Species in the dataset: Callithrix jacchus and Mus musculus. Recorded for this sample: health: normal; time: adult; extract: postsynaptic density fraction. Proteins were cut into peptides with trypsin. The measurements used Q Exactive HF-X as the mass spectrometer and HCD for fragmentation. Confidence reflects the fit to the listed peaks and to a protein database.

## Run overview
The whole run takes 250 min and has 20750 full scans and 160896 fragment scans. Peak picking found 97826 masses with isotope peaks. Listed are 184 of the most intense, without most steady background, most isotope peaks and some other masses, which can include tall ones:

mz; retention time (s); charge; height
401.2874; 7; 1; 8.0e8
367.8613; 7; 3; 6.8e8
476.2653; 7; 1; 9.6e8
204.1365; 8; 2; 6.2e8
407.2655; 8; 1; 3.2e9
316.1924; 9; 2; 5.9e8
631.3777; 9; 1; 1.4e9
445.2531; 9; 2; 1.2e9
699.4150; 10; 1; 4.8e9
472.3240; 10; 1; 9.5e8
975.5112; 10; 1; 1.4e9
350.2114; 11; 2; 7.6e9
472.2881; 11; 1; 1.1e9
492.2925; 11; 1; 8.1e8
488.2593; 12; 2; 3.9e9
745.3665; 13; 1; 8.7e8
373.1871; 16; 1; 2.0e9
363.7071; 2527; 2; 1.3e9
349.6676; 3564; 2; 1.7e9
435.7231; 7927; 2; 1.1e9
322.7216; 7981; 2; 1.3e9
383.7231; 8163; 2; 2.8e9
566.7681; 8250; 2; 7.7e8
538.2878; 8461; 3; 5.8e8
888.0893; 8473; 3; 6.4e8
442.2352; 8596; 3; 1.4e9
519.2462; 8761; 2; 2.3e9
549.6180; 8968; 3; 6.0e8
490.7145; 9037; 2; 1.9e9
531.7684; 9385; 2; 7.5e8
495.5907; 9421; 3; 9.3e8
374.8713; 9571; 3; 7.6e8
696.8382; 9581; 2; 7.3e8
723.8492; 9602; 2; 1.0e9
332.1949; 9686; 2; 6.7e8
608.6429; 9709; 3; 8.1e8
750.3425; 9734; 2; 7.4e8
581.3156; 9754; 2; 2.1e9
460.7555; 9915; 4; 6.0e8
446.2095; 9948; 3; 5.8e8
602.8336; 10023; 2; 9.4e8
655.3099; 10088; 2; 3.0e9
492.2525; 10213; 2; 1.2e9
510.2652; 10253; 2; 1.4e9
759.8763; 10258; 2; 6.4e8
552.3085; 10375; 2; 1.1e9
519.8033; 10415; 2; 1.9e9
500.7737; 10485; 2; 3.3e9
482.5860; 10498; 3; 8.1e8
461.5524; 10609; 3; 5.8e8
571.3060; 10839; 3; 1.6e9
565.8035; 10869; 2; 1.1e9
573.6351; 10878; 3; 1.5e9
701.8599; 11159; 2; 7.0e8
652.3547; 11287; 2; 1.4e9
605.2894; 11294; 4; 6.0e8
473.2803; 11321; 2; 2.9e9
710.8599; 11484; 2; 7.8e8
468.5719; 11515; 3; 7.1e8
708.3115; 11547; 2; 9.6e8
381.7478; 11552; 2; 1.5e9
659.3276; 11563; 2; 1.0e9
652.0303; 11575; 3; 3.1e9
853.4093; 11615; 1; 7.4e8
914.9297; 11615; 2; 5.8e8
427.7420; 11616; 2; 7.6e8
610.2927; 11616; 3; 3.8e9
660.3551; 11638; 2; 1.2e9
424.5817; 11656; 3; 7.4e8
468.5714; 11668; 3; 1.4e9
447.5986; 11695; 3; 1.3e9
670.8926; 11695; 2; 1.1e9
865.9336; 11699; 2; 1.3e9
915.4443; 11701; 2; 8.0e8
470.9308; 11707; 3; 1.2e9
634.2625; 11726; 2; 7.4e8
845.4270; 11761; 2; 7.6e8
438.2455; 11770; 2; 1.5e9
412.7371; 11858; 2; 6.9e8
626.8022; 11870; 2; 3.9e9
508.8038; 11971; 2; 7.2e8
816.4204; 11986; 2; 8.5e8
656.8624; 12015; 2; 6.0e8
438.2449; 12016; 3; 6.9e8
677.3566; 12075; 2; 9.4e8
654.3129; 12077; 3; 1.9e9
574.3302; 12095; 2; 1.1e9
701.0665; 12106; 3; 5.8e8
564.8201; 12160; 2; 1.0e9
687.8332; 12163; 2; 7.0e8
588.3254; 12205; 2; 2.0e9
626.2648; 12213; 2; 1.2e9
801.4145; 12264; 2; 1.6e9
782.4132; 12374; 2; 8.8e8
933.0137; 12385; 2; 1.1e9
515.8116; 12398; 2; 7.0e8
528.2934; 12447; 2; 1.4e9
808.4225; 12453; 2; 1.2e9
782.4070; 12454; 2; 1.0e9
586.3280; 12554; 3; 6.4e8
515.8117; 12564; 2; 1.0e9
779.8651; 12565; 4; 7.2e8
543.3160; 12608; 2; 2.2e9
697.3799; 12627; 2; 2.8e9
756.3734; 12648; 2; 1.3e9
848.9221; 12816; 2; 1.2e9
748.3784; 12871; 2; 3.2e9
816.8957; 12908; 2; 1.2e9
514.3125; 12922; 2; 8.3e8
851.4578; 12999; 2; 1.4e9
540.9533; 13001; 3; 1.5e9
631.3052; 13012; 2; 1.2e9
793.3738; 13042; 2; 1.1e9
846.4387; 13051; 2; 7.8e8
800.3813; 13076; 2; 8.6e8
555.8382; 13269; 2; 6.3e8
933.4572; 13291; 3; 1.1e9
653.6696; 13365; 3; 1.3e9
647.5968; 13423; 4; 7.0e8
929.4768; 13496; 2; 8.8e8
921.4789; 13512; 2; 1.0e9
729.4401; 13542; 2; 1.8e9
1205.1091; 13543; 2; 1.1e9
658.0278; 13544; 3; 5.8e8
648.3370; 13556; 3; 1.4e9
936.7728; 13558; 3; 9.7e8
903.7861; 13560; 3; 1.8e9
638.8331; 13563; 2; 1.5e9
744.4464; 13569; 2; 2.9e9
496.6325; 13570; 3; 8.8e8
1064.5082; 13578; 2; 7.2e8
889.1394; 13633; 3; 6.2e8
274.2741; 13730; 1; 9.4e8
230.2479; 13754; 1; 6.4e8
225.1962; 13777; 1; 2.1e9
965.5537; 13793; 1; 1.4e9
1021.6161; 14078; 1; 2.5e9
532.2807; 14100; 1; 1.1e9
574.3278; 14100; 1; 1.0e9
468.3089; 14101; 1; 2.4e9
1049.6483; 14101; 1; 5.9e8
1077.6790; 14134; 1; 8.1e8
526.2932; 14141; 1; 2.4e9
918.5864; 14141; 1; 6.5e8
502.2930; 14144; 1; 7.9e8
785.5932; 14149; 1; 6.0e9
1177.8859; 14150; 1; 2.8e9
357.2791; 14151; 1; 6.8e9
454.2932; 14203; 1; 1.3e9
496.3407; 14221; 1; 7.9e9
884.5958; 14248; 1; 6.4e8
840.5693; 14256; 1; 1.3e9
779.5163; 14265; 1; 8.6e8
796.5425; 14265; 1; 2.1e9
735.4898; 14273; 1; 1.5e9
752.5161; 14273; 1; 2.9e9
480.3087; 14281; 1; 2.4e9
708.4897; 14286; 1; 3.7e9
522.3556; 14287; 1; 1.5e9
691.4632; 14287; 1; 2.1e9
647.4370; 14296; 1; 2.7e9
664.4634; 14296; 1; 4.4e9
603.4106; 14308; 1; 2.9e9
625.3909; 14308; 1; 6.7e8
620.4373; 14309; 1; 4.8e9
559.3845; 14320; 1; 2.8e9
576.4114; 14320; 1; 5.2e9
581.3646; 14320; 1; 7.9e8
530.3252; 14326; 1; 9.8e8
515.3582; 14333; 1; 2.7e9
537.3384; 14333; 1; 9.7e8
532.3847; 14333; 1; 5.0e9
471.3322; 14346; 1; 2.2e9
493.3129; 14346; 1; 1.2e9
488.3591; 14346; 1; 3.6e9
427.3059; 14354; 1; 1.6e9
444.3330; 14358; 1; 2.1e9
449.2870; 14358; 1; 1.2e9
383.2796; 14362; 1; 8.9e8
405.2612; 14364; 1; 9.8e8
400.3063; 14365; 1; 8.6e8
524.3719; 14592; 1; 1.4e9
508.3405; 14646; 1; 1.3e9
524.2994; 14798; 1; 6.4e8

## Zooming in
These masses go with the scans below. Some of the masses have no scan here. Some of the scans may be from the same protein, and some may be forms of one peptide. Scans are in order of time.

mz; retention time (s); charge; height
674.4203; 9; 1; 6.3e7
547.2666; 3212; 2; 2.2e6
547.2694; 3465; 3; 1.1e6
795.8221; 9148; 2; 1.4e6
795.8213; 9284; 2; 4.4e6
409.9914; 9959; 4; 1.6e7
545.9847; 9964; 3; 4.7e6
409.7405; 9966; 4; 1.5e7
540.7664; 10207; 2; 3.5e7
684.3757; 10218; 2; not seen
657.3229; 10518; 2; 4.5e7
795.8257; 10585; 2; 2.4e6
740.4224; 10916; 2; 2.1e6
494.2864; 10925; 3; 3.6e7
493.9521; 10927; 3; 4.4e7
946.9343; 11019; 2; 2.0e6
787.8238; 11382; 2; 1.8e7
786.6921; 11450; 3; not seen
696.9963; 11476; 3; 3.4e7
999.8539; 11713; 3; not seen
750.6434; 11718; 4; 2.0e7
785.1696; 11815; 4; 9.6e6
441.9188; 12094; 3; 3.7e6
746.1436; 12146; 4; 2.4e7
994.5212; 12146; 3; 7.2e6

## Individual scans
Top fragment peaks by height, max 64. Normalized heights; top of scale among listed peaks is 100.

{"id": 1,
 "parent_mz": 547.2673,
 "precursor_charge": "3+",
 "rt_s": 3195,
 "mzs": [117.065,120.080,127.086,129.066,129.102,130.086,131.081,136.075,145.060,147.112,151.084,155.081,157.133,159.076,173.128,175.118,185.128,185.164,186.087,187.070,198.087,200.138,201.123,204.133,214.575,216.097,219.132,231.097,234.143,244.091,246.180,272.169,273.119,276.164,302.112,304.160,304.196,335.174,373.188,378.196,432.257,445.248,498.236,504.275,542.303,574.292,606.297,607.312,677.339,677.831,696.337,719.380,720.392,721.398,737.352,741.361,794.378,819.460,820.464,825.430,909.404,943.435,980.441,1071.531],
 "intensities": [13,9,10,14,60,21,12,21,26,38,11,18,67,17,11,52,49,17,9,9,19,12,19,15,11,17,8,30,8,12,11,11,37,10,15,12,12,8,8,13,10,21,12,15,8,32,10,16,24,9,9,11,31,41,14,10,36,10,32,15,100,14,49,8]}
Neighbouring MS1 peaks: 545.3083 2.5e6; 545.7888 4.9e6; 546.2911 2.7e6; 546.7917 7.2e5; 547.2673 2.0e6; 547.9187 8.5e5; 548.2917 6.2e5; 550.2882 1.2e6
Proposed peptide: ASGAGGPSRPEMPAGAAR (prob. 90%)
Protein: Bassoon presynaptic cytomatrix protein (BSN, F6T4B8)
Labelled peaks:
ion	m/z
y1	175.118
y5	445.248
y6	542.303
y14 2+	677.339
b2	159.076
b3	216.097
b9	741.361
b3-H2O	198.087
a2	131.081

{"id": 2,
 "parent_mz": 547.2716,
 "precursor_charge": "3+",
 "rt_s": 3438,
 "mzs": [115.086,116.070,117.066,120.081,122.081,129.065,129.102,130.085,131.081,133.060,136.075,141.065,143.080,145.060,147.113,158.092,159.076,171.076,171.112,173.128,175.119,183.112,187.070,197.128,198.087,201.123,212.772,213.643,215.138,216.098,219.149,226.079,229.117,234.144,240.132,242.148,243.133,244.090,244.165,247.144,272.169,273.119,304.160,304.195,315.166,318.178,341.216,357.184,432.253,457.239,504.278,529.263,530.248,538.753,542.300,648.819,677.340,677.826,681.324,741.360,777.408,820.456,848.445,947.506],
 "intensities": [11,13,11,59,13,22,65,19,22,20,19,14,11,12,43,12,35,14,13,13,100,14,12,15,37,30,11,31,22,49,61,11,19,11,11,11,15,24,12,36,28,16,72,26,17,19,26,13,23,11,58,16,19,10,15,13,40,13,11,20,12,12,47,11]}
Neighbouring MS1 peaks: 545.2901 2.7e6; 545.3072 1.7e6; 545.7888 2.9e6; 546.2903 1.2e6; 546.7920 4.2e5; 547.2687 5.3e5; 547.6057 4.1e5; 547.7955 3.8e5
Same precursor as scan 1, but 4 min later. Shared peaks include that scan's b2, b3, b9, y1, y6 and y14 2+.
Proposed peptide: ASGAGGPSRPEMPAGAAR (prob. 90%)
Protein: Bassoon presynaptic cytomatrix protein (BSN, F6T4B8)
Labelled peaks:
ion	m/z
y1	175.119
y6	542.300
y13 2+	648.819
y14 2+	677.340
b2	159.076
b3	216.098
b9	741.360
y1-NH3	158.092
y4-NH3	357.184
b2-H2O	141.065
b3-H2O	198.087
a2	131.081
internal-SGAG	273.119

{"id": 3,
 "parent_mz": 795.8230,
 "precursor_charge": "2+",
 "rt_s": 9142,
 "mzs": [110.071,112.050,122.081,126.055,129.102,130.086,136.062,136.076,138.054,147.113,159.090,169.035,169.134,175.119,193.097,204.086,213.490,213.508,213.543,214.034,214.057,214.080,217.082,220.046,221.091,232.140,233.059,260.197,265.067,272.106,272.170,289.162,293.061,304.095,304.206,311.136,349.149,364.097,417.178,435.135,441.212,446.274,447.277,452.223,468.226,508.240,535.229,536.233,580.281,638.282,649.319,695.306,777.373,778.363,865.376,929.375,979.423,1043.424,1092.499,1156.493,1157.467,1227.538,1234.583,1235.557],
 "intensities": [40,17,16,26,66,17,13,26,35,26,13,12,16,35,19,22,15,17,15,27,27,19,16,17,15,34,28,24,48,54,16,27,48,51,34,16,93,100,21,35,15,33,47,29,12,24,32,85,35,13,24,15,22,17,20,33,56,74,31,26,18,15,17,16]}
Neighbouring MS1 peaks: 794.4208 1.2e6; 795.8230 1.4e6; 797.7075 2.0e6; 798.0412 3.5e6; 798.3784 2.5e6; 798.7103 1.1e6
Proposed peptide: MC(+58.01)AALNSM(+15.99)DQYGGR (prob. 99%)
Protein: Bassoon presynaptic cytomatrix protein (BSN, F6T4B8)
Labelled peaks:
ion	m/z
y1	175.119
y2	232.140
y3	289.162
y4	452.223
y5	580.281
y6	695.306
y8	929.375
y9	1043.424
y10	1156.493
y11	1227.538
b2	293.061
b3	364.097
b4	435.135
y8-CH4SO	865.376
y9-CH4SO	979.423
y10-CH4SO	1092.499
y12-CH4SO	1234.583
a2	265.067
internal-C(+58.01)AA	304.095
internal-QYG	349.149
internal-C(+58.01)AAL	417.178
immonium Y	136.076

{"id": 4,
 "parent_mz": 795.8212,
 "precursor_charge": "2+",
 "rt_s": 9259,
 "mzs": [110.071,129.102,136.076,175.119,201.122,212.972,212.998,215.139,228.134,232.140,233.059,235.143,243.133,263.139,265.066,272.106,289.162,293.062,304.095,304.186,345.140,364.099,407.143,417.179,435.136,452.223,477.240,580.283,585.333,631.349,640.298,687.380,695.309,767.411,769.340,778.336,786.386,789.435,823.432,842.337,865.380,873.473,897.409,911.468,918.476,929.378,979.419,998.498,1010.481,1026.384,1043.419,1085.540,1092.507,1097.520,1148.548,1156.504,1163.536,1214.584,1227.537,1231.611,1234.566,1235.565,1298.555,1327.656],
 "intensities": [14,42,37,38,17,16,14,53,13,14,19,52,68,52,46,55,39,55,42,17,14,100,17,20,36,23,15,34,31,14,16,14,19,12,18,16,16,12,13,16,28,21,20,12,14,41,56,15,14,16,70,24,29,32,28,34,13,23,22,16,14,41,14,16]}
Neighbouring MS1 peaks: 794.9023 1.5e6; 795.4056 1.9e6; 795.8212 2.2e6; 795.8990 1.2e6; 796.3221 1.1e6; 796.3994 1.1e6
Same precursor as scan 3, but 2 min later. Recurring here: scan 3's y3, y4, y5, y6, y8, y9, y10 and y11.
Proposed peptide: MC(+58.01)AALNSM(+15.99)DQYGGR (prob. 99%)
Protein: Bassoon presynaptic cytomatrix protein (BSN, F6T4B8)
Labelled peaks:
ion	m/z
y1	175.119
y2	232.140
y3	289.162
y4	452.223
y5	580.283
y6	695.309
y7	842.337
y8	929.378
y9	1043.419
y10	1156.504
y11	1227.537
b2	293.062
b3	364.099
b4	435.136
y8-CH4SO	865.380
y9-CH4SO	979.419
y9-NH3	1026.384
y10-CH4SO	1092.507
y11-CH4SO	1163.536
a2	265.066
a4	407.143
internal-C(+58.01)AA	304.095
internal-C(+58.01)AAL	417.179
immonium Y	136.076
Probable co-eluting peptide: SSSTMSLQEYGTSGR/2 at m/z 795.86, with y5 477.240, y8 897.409, y9 1010.481, y10 1097.520

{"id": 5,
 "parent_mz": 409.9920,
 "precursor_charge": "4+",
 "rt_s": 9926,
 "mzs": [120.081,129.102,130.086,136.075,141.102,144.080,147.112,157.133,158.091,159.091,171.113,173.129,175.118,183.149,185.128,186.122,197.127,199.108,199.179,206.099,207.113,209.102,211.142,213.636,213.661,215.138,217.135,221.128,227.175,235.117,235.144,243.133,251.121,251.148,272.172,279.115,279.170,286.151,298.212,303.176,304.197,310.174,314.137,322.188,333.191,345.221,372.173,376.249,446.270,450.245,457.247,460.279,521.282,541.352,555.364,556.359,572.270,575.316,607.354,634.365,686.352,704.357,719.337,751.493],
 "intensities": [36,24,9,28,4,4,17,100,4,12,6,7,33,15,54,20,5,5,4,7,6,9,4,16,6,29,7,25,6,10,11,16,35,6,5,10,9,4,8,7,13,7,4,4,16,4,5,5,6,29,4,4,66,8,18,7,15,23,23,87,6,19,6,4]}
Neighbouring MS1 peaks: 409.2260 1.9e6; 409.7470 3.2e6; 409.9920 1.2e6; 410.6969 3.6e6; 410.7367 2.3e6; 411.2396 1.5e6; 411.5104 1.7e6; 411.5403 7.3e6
Proposed peptide: no confident match

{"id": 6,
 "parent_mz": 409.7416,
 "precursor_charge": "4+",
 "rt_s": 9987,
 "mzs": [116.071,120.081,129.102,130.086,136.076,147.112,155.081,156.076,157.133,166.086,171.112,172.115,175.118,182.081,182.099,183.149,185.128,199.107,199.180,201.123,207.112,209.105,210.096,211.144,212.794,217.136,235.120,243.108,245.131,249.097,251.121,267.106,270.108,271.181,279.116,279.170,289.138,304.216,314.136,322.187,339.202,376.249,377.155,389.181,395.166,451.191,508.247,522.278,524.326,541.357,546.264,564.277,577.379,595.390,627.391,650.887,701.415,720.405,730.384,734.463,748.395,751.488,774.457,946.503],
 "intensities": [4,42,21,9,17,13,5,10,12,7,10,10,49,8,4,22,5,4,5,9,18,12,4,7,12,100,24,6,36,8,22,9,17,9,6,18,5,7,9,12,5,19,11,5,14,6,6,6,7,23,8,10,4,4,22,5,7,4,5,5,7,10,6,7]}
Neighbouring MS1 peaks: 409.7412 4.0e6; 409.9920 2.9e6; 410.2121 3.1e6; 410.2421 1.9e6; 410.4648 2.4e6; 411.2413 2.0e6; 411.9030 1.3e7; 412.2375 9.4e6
Proposed peptide: HPTDLLAHPIPIRR (prob. 99%)
Protein: Bassoon presynaptic cytomatrix protein (BSN, F6T4B8)
Labelled peaks:
ion	m/z
y1	175.118
y4	541.357
y4 2+	271.181
y6	751.488
y6 2+	376.249
y11 2+	650.887
y12 2+	701.415
b2	235.120
b4	451.191
b5	564.277
b7	748.395
y4-NH3	524.326
y6-NH3	734.463
b5-H2O	546.264
b7-H2O	730.384
a7	720.405
internal-PTD	314.136
internal-LAH	322.187
internal-PIPIR	577.379

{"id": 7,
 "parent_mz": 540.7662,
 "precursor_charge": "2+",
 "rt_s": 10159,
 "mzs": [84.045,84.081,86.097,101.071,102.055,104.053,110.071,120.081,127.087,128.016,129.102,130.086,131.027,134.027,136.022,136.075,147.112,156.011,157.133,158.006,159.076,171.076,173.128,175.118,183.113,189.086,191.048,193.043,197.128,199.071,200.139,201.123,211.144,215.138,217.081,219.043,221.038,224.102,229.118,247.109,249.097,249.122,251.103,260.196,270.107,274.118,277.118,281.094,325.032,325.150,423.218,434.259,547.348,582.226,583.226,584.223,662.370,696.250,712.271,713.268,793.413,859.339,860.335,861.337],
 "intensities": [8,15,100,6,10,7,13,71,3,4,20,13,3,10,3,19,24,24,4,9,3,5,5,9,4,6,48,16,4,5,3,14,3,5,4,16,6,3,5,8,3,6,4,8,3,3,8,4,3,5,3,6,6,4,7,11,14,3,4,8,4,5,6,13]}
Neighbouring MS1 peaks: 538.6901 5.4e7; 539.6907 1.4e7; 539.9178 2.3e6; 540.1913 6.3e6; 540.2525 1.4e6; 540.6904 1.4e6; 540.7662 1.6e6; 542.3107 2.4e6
Proposed peptide: ESAMDLSSLK (prob. 99%)
Protein: Bassoon presynaptic cytomatrix protein (BSN, F6T4B8)
Labelled peaks:
ion	m/z
y1	147.112
y2	260.196
y4	434.259
y5	547.348
y6	662.370
y7	793.413
b2	217.081
y1-H2O	129.102
y1-NH3	130.086
b2-H2O	199.071
b3-H2O	270.107
a1	102.055
a2	189.086
immonium E-H2O	84.045
immonium K-NH3	84.081
immonium L/I	86.097
immonium M	104.053

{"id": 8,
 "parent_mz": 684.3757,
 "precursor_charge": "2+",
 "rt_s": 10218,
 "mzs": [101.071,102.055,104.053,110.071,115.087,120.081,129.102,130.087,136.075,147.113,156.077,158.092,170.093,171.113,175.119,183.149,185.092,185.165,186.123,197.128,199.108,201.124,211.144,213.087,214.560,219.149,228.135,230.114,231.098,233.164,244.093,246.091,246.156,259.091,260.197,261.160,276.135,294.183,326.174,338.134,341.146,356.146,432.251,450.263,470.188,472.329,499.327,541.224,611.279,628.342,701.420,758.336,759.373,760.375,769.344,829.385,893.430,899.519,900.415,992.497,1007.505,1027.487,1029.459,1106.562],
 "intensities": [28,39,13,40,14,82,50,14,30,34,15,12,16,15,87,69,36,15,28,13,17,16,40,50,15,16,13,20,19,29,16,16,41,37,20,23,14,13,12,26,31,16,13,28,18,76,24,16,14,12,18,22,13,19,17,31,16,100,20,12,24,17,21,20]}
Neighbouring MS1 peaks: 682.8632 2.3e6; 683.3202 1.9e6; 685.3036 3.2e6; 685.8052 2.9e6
Proposed peptide: EEPLPTTTPAAIK (prob. 99%)
Protein: Bassoon presynaptic cytomatrix protein (BSN, F6T4B8)
Labelled peaks:
ion	m/z
y1	147.113
y2	260.197
y5	499.327
y7	701.420
y9	899.519
y9 2+	450.263
b2	259.091
b3	356.146
y1-H2O	129.102
y1-NH3	130.087
b3-H2O	338.134
a1	102.055
a2	231.098

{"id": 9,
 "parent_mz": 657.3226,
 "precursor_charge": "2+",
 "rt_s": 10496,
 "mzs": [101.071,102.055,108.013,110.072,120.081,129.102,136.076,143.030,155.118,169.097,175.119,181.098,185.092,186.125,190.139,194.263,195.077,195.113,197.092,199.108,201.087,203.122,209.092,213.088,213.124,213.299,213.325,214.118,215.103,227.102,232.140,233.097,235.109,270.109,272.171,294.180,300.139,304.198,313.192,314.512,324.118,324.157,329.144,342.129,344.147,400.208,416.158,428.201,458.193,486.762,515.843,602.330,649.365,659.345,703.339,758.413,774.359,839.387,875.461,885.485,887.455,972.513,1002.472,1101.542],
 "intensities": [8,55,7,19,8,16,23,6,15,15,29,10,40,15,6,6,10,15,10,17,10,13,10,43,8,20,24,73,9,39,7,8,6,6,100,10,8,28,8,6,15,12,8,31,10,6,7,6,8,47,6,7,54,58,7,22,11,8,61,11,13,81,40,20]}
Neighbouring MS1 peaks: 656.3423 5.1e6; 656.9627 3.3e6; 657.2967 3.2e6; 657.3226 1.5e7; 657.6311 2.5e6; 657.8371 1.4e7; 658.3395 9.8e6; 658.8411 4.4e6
Proposed peptide: DPEPPEPLTYR (prob. 98%)
Protein: Bassoon presynaptic cytomatrix protein (BSN, F6T4B8)
Labelled peaks:
ion	m/z
y1	175.119
y5	649.365
y7	875.461
y8	972.513
y8 2+	486.762
b2	213.088
b3	342.129
b2-H2O	195.077
b3-H2O	324.118
a2	185.092
internal-PEP	324.157
immonium E	102.055
immonium Y	136.076

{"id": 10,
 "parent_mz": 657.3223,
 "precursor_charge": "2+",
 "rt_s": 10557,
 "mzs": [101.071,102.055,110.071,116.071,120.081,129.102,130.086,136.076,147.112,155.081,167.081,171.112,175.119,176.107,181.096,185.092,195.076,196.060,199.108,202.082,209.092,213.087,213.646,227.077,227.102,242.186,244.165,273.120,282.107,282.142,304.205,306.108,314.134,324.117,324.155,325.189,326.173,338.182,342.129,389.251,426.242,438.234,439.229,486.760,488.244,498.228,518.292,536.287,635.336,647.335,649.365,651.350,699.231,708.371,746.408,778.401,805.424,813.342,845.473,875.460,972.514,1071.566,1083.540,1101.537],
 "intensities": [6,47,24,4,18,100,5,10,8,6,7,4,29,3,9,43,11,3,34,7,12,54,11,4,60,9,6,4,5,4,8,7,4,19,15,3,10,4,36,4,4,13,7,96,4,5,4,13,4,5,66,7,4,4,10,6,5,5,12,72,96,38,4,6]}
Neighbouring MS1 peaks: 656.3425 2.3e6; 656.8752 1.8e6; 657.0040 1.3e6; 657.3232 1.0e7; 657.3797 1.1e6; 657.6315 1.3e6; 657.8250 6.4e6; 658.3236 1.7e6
The same precursor as scan 9. Shared peaks include that scan's b2, b3, y1, y5, y7, y8 and y8 2+.
Proposed peptide: DPEPPEPLTYR (prob. 99%)
Protein: Bassoon presynaptic cytomatrix protein (BSN, F6T4B8)
Labelled peaks:
ion	m/z
y1	175.119
y2	338.182
y3	439.229
y5	649.365
y5 2+	325.189
y6	778.401
y7	875.460
y7 2+	438.234
y8	972.514
y8 2+	486.760
b2	213.087
b3	342.129
y9-H2O	1083.540
b2-H2O	195.076
b3-H2O	324.117
a2	185.092
a3	314.134
internal-PE-CO	199.108
internal-PE-H2O	209.092
internal-PE	227.102
internal-PEP	324.155
internal-PPEPLT	635.336
immonium E	102.055
immonium Y	136.076

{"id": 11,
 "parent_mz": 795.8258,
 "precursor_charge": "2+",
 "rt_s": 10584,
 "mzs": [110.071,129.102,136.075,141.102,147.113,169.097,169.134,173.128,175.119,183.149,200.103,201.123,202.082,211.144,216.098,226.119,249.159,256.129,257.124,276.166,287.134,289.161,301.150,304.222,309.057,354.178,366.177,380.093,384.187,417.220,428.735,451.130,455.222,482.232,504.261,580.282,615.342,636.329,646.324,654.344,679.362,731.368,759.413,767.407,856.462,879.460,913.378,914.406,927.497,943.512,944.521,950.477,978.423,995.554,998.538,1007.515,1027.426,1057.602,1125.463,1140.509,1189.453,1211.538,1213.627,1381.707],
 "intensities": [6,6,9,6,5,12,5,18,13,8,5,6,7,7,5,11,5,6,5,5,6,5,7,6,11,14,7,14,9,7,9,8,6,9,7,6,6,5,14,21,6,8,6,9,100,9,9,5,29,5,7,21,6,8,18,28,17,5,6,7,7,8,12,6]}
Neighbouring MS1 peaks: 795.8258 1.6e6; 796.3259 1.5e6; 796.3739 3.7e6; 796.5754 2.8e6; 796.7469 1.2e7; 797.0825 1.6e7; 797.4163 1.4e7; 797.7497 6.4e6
The same precursor as scan 3, but 24 min later. A modification may sit on another residue here, which would move the fragments between the two sites. Recurring here: scan 3's y1, y3 and y5.
Proposed peptide: M(+15.99)C(+58.01)AALNSMDQYGGR (prob. 90%)
Protein: Bassoon presynaptic cytomatrix protein (BSN, F6T4B8)
Labelled peaks:
ion	m/z
y1	175.119
y3	289.161
y5	580.282
y8	913.378
y9	1027.426
y10	1140.509
y11	1211.538
b2	309.057
b3	380.093
b4	451.130
immonium Y	136.075
Probable co-eluting peptide: LPSPTSAPQQPASQAAPLTQGQGR/3 at m/z 796.75, with b2 211.144, y4 417.220, y6 646.324, b7 654.344, y7 759.413, y8 856.462, b9 879.460, y9 927.497, y10 998.538, b10 1007.515, y12 1213.627, y14 1381.707

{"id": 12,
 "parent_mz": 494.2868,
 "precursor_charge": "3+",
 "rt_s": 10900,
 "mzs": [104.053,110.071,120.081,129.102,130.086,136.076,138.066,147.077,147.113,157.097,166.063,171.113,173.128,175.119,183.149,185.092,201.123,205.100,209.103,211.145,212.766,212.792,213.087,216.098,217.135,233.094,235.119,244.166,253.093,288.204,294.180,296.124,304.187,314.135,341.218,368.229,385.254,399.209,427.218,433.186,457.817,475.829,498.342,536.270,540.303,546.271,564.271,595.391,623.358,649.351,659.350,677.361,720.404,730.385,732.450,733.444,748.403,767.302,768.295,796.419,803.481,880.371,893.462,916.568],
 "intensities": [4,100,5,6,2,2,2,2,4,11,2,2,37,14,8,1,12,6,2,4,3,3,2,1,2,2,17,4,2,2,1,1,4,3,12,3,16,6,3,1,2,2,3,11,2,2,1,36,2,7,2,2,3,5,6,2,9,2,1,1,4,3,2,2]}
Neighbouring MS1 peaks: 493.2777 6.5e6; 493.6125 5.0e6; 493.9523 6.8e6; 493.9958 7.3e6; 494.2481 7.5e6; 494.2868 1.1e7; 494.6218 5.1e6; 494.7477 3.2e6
Proposed peptide: HPTDLLAHPIPIR picked at isotope +1 (prob. 99%)
Protein: Bassoon presynaptic cytomatrix protein (BSN, F6T4B8)
Labelled peaks:
ion	m/z
y1	175.119
y2	288.204
y3	385.254
y4	498.342
y5	595.391
y6	732.450
y7	803.481
y8	916.568
y11 2+	623.358
b2	235.119
b5	564.271
b6	677.361
b7	748.403
y3-NH3	368.229
b4-H2O	433.186
b5-H2O	546.271
b6-H2O	659.350
b7-H2O	730.385
a7	720.404
internal-PI-CO	183.149
internal-AH	209.103
internal-PI	211.145
internal-PTD-H2O	296.124
internal-PTD	314.135
internal-PTDL	427.218
internal-PTDLL	540.303
immonium H	110.071

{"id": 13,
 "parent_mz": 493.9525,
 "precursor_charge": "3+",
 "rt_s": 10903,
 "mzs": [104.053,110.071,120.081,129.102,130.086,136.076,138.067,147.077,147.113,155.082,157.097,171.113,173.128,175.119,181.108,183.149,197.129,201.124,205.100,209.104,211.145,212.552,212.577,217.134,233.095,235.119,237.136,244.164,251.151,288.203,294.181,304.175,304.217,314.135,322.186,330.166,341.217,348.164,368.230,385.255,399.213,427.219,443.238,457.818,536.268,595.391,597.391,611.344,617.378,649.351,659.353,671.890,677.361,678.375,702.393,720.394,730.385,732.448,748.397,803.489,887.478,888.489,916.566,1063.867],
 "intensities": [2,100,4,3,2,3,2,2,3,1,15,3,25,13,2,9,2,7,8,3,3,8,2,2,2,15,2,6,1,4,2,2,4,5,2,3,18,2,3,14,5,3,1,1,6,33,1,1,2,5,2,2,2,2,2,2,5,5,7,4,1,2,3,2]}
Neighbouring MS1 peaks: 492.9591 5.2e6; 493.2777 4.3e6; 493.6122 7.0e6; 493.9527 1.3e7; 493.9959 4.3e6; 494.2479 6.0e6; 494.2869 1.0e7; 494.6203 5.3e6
Against scan 6, this peptide measures about 156.10 Da lighter. Shared peaks include scan 6's b2, b7 and y1. Moved by the same mass: that scan's y4 to 385.255 (y3 here), y6 to 595.391 (y5 here).
Proposed peptide: HPTDLLAHPIPIR (prob. 99%)
Protein: Bassoon presynaptic cytomatrix protein (BSN, F6T4B8)
Labelled peaks:
ion	m/z
y1	175.119
y2	288.203
y3	385.255
y5	595.391
y6	732.448
y7	803.489
y8	916.566
y12 2+	671.890
b2	235.119
b6	677.361
b7	748.397
y3-NH3	368.230
b6-H2O	659.353
b7-H2O	730.385
internal-AH-CO	181.108
internal-PI-CO	183.149
internal-AH	209.104
internal-PI	211.145
internal-PTD	314.135
internal-LAH	322.186
internal-TDL	330.166
internal-PTDL	427.219
immonium H	110.071

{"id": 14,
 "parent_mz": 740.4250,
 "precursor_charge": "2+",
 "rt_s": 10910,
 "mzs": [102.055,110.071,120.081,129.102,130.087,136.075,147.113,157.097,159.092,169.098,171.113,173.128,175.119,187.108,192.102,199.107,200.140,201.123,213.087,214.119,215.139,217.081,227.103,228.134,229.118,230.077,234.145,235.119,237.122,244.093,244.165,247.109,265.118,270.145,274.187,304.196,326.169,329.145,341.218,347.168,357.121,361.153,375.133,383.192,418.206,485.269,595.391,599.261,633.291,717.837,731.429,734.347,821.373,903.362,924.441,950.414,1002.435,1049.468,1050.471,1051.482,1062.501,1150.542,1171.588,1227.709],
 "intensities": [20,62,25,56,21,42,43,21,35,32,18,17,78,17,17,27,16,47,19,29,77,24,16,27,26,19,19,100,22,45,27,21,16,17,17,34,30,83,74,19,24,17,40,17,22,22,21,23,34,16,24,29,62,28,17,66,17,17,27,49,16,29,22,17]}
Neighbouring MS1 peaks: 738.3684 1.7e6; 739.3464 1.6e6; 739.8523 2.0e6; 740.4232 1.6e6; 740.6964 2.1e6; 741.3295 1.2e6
The same neutral mass as scan 13, in a different charge state and at about the same time. Shared peaks include that scan's b2, y1 and y5.
Proposed peptide: HPTDLLAHPIPIR (prob. 90%)
Protein: Bassoon presynaptic cytomatrix protein (BSN, F6T4B8)
Labelled peaks:
ion	m/z
y1	175.119
y5	595.391
b2	235.119
y11-H2O	1227.709
parent-H2O 2+	731.429
immonium H	110.071
Probable co-eluting peptide: KAEGATLSNATGAVESTSQAGDR/3 at m/z 741.03, with b2 200.140, y3 347.168, y4 418.206, y6 633.291, y7 734.347, y8 821.373, y9 950.414

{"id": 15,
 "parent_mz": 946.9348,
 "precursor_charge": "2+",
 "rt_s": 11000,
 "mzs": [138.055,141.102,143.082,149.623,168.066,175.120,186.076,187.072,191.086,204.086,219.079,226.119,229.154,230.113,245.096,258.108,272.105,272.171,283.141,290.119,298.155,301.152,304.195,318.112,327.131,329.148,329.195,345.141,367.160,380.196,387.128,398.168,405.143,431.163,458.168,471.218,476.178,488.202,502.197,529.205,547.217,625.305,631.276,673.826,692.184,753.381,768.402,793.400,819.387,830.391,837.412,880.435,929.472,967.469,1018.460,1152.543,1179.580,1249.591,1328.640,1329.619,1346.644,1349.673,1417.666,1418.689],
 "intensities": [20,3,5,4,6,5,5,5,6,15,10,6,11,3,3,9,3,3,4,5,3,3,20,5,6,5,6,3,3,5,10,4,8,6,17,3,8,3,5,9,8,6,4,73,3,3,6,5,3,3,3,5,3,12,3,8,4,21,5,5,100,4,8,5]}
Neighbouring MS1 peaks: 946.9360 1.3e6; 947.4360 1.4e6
Proposed peptide: SMADAAPPGQSSGPFYGPR (prob. 99%)
Protein: Bassoon presynaptic cytomatrix protein (BSN, F6T4B8)
Labelled peaks:
ion	m/z
y1	175.120
y2	272.171
y3	329.195
y7	793.400
y8	880.435
y9	967.469
y11	1152.543
y12	1249.591
y12 2+	625.305
y13	1346.644
y13 2+	673.826
y14	1417.666
b2	219.079
b3	290.119
b4	405.143
b5	476.178
b6	547.217
y13-H2O	1328.640
y13-NH3	1329.619
b3-H2O	272.105
b4-H2O	387.128
b5-H2O	458.168
b6-H2O	529.205
a2	191.086
internal-AA	143.082
internal-AD	187.072
internal-ADA	258.108
internal-PGQ	283.141
internal-MAD	318.112
internal-ADAA	329.148

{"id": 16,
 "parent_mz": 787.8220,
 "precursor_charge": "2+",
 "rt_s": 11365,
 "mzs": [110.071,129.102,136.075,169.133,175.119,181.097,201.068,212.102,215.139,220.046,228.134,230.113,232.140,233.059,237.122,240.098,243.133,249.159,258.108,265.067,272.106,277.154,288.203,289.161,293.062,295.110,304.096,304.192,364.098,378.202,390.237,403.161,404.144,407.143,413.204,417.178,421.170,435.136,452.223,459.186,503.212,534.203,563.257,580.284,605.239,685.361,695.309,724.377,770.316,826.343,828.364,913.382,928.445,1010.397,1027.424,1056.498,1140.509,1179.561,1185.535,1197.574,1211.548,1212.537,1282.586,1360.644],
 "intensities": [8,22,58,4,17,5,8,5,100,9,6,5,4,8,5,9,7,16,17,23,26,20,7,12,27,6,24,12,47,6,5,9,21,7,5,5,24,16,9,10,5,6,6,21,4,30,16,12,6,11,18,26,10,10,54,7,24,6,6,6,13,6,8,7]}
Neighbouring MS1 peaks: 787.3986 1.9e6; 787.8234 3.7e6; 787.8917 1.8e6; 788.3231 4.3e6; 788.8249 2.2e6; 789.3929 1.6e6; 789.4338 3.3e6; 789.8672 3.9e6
Against scan 4, this peptide measures about 16.00 Da lighter. Shared peaks include scan 4's b3, b4, y1, y2, y3, y4, y5 and y6. Shifted by that mass: scan 4's y7 to 826.343, y8 to 913.382, y9 to 1027.424, y10 to 1140.509, y11 to 1211.548.
Proposed peptide: MC(+58.01)AALNSMDQYGGR (prob. 99%)
Protein: Bassoon presynaptic cytomatrix protein (BSN, F6T4B8)
Labelled peaks:
ion	m/z
y1	175.119
y2	232.140
y3	289.161
y4	452.223
y5	580.284
y6	695.309
y7	826.343
y8	913.382
y9	1027.424
y10	1140.509
y11	1211.548
y12	1282.586
b2	293.062
b3	364.098
b4	435.136
y5-NH3	563.257
y9-NH3	1010.397
a2	265.067
a4	407.143
internal-LN	228.134
internal-C(+58.01)A	233.059
internal-C(+58.01)AA	304.096
internal-C(+58.01)AAL	417.178
immonium Y	136.075

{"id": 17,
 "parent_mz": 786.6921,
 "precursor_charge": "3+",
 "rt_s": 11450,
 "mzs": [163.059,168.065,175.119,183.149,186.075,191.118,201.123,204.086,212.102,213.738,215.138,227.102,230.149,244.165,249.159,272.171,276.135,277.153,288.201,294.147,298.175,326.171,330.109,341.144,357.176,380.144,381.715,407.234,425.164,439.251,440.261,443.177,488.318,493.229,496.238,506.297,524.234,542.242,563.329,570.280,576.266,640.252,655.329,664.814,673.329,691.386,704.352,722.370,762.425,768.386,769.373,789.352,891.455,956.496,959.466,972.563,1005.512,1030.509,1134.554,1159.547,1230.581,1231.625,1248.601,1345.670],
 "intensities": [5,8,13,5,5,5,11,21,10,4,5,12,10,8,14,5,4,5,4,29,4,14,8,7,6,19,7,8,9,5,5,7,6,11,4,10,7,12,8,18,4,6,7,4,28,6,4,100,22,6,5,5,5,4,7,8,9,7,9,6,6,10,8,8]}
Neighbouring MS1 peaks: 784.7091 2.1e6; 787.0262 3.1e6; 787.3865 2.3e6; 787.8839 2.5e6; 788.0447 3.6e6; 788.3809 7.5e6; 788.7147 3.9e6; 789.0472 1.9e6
Proposed peptide: LYSSM(+15.99)SDTNLAEAGLN(+0.98)YHAQR (prob. 75%); or LYSSM(+15.99)SDTNLAEAGLNYHAQ(+0.98)R (prob. 10%)
Protein: Bassoon presynaptic cytomatrix protein (BSN, F6T4B8)
Labelled peaks for the leading candidate:
ion	m/z
y1	175.119
y8	959.466
y9	1030.509
y10	1159.547
y11	1230.581
b2	277.153
a2	249.159

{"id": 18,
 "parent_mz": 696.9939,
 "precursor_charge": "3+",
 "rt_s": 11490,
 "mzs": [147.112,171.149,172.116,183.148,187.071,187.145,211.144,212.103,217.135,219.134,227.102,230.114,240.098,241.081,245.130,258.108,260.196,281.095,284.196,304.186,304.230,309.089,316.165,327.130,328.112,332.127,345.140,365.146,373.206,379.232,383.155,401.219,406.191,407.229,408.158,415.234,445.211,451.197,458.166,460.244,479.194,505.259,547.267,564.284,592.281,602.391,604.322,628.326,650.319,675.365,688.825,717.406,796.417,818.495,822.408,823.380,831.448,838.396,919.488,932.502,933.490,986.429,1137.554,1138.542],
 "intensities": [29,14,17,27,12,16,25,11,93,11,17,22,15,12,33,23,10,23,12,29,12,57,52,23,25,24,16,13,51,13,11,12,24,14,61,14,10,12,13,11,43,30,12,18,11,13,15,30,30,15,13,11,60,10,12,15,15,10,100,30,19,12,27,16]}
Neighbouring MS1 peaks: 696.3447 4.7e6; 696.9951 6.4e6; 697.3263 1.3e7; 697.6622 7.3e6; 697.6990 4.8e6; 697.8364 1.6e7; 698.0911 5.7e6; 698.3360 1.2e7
Proposed peptide: LPFGSSC(+58.01)TGTFHPAPSAPEK (prob. 90%)
Protein: Bassoon presynaptic cytomatrix protein (BSN, F6T4B8)
Labelled peaks:
ion	m/z
y1	147.112
y3	373.206
y6	628.326
y8	796.417
y9	933.490
b2	211.144
b4	415.234
b16 2+	823.380
a2	183.148

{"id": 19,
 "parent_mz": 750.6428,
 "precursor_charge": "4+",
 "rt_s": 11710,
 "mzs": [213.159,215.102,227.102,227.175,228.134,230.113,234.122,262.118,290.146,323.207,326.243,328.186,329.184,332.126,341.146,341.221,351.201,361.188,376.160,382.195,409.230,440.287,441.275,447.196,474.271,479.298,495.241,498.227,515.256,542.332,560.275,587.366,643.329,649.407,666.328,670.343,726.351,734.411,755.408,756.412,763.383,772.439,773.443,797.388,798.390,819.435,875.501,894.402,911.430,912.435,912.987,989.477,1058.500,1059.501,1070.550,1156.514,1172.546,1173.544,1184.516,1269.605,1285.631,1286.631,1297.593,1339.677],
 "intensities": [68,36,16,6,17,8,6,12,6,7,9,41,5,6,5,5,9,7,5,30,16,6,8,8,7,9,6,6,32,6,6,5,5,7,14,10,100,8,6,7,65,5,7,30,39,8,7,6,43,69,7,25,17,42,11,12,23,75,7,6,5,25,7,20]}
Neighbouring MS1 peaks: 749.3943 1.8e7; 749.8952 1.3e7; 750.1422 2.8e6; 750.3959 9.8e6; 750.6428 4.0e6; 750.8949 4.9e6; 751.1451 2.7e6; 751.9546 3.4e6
Proposed peptide: DVLITQM(+15.99)GTAQSVGLKPGPVPEPGAEPHR picked at isotope +2 (prob. 85%)
Protein: Bassoon presynaptic cytomatrix protein (BSN, F6T4B8)
Labelled peaks:
ion	m/z
y3	409.230
y6	666.328
y7	763.383
y7 2+	382.195
y9	989.477
y9 2+	495.241
y13	1339.677
y13 2+	670.343
y16 2+	819.435
b2	215.102
b3	328.186
b4	441.275
y10-H2O	1070.550
b26-NH3 2+	1286.631
internal-GTA	230.113
internal-VLI	326.243
internal-PGPV	351.201

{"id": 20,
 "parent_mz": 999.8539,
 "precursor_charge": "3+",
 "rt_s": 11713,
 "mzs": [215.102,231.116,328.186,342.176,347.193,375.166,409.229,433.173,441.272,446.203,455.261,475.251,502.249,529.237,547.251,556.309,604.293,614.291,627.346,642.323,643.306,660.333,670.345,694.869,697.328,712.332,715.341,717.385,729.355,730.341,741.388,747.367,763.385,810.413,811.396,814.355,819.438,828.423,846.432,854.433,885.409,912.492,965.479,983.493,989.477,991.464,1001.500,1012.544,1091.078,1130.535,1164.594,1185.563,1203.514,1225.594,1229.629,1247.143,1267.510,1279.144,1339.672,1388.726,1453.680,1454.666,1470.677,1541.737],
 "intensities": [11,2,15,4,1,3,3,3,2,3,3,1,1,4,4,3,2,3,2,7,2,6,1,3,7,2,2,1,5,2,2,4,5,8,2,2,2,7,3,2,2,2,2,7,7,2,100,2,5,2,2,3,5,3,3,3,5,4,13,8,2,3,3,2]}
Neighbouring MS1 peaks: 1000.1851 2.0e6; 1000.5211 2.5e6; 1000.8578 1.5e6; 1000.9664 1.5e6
Proposed peptide: DVLITQM(+15.99)GTAQSVGLKPGPVPEPGAEPHR (prob. 90%)
Protein: Bassoon presynaptic cytomatrix protein (BSN, F6T4B8)
Labelled peaks:
ion	m/z
y3	409.229
y7	763.385
y9	989.477
y13	1339.672
y13 2+	670.345
y16 2+	819.438
y18 2+	912.492
y22 2+	1091.078
y23 2+	1164.594
y25 2+	1279.144
b2	215.102
b3	328.186
b4	441.272
y12-NH3	1225.594
y25-CH4SO 2+	1247.143

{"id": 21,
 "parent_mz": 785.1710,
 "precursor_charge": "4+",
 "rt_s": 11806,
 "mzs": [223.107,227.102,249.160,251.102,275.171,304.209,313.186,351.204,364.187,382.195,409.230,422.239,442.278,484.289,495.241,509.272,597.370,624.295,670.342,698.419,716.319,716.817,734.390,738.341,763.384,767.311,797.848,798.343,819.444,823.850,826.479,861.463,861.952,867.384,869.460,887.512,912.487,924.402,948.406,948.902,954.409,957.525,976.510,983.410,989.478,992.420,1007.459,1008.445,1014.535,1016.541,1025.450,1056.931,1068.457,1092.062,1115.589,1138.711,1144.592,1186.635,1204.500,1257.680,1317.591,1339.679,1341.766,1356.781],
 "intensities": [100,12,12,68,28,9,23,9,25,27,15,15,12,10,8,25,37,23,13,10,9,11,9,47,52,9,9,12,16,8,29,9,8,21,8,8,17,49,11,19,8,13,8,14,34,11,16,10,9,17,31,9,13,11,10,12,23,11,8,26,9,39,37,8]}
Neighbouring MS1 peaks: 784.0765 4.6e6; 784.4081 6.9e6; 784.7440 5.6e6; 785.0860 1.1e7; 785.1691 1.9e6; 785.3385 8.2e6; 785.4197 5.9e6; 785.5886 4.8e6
Against scan 20, this peptide measures about 140.12 Da heavier. Shared peaks include that scan's y3, y7, y9, y13, y13 2+, y16 2+ and y18 2+.
Proposed peptide: RDVLITQMGTAQSVGLKPGPVPEPGAEPHR (prob. 99%)
Protein: Bassoon presynaptic cytomatrix protein (BSN, F6T4B8)
Labelled peaks:
ion	m/z
y3	409.230
y7	763.384
y7 2+	382.195
y9	989.478
y9 2+	495.241
y13	1339.679
y13 2+	670.342
y14 2+	734.390
y16 2+	819.444
y18 2+	912.487
y19 2+	976.510
b4	484.289
b5	597.370
b6	698.419
b7	826.479
b8	957.525
b9	1014.535
b10	1115.589
b11	1186.635
b20-H2O 2+	1016.541
internal-PGPV	351.204

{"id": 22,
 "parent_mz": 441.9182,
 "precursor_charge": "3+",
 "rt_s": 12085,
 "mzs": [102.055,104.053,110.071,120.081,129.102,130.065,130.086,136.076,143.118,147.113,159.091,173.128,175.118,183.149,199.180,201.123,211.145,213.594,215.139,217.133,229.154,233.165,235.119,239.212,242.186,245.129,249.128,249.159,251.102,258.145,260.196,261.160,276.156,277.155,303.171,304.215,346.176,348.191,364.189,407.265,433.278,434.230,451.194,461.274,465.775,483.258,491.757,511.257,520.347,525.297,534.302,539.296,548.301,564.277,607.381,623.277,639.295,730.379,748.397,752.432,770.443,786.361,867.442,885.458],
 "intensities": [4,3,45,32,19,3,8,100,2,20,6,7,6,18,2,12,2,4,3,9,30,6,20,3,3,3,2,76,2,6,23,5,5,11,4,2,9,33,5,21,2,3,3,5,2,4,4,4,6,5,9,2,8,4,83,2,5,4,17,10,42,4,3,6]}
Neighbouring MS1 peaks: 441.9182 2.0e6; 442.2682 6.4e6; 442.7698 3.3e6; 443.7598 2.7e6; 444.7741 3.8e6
Relative to scan 13, the neutral mass is about 156.10 Da lighter. The peaks in common include that scan's b2 and b7. Shifted by that mass: scan 13's y3 to 229.154 (y2 here).
Proposed peptide: HPTDLLAHPIPI (prob. 99%)
Protein: Bassoon presynaptic cytomatrix protein (BSN, F6T4B8)
Labelled peaks:
ion	m/z
y2	229.154
b2	235.119
b4	451.194
b5	564.277
b7	748.397
b8	885.458
b9 2+	491.757
b10 2+	548.301
y2-H2O	211.145
b8-H2O	867.442
b8-H2O 2+	434.230
b10-H2O 2+	539.296
immonium H	110.071

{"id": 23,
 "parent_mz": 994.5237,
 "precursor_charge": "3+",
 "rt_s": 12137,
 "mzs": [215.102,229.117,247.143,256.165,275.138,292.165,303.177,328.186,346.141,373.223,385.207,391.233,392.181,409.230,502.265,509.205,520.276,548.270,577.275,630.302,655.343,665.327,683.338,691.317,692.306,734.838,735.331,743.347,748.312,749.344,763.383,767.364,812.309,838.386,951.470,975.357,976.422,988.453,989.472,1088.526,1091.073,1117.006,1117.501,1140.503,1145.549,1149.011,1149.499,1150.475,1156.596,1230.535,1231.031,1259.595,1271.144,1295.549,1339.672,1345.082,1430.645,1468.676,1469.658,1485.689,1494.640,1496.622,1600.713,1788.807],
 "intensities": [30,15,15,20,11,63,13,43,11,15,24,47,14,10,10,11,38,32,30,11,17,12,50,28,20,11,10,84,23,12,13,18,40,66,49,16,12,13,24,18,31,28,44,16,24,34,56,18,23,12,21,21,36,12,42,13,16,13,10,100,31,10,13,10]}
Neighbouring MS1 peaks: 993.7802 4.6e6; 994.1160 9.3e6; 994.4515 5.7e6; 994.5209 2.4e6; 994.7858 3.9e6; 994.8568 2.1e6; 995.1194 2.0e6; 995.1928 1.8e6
Relative to scan 20, this peptide measures about 15.99 Da lighter. Shared peaks include that scan's b2, b3, y3, y7, y9, y13 and y22 2+. Moved by the same mass, divided by the ion's charge: that scan's y23 2+ to 1156.596, y25 2+ to 1271.144.
Proposed peptide: DVLITQMGTAQSVGLKPGPVPEPGAEPHR (prob. 90%)
Protein: Bassoon presynaptic cytomatrix protein (BSN, F6T4B8)
Labelled peaks:
ion	m/z
y3	409.230
y7	763.383
y9	989.472
y13	1339.672
y22 2+	1091.073
y23 2+	1156.596
y25 2+	1271.144
b2	215.102
b3	328.186

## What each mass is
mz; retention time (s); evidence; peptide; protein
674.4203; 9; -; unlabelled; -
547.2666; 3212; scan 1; ASGAGGPSRPEMPAGAAR; BSN
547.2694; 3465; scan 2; ASGAGGPSRPEMPAGAAR; BSN
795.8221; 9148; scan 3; MC(+58.01)AALNSM(+15.99)DQYGGR; BSN
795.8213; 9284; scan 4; MC(+58.01)AALNSM(+15.99)DQYGGR; BSN
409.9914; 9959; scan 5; unlabelled; -
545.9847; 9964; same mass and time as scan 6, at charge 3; HPTDLLAHPIPIRR; BSN
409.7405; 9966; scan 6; HPTDLLAHPIPIRR; BSN
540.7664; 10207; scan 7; ESAMDLSSLK; BSN
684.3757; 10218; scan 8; EEPLPTTTPAAIK; BSN
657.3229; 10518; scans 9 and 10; DPEPPEPLTYR; BSN
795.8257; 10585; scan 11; M(+15.99)C(+58.01)AALNSMDQYGGR; BSN
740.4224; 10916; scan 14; HPTDLLAHPIPIR; BSN
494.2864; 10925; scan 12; HPTDLLAHPIPIR picked at isotope +1; BSN
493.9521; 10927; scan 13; HPTDLLAHPIPIR; BSN
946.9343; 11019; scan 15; SMADAAPPGQSSGPFYGPR; BSN
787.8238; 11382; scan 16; MC(+58.01)AALNSMDQYGGR; BSN
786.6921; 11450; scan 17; LYSSM(+15.99)SDTNLAEAGLN(+0.98)YHAQR (site uncertain); BSN
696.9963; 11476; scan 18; LPFGSSC(+58.01)TGTFHPAPSAPEK; BSN
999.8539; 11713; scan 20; DVLITQM(+15.99)GTAQSVGLKPGPVPEPGAEPHR; BSN
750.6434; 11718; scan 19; DVLITQM(+15.99)GTAQSVGLKPGPVPEPGAEPHR picked at isotope +2; BSN
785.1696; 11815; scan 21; RDVLITQMGTAQSVGLKPGPVPEPGAEPHR; BSN
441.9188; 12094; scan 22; HPTDLLAHPIPI; BSN
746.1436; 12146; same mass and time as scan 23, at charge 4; DVLITQMGTAQSVGLKPGPVPEPGAEPHR; BSN
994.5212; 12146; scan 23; DVLITQMGTAQSVGLKPGPVPEPGAEPHR; BSN

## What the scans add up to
- Scans 1, 2, 3, 4, 6, 7, 8, 9, 10, 11, 12, 13, 14, 15, 16, 17, 18, 19, 20, 21, 22 and 23: 13 peptides of Bassoon presynaptic cytomatrix protein (BSN, F6T4B8). These scans cover residues 1819-1848, 1912-1961, 1985-2005, 2016-2025, 2052-2065, 2106-2119 and 2295-2325 of its 3934 residues.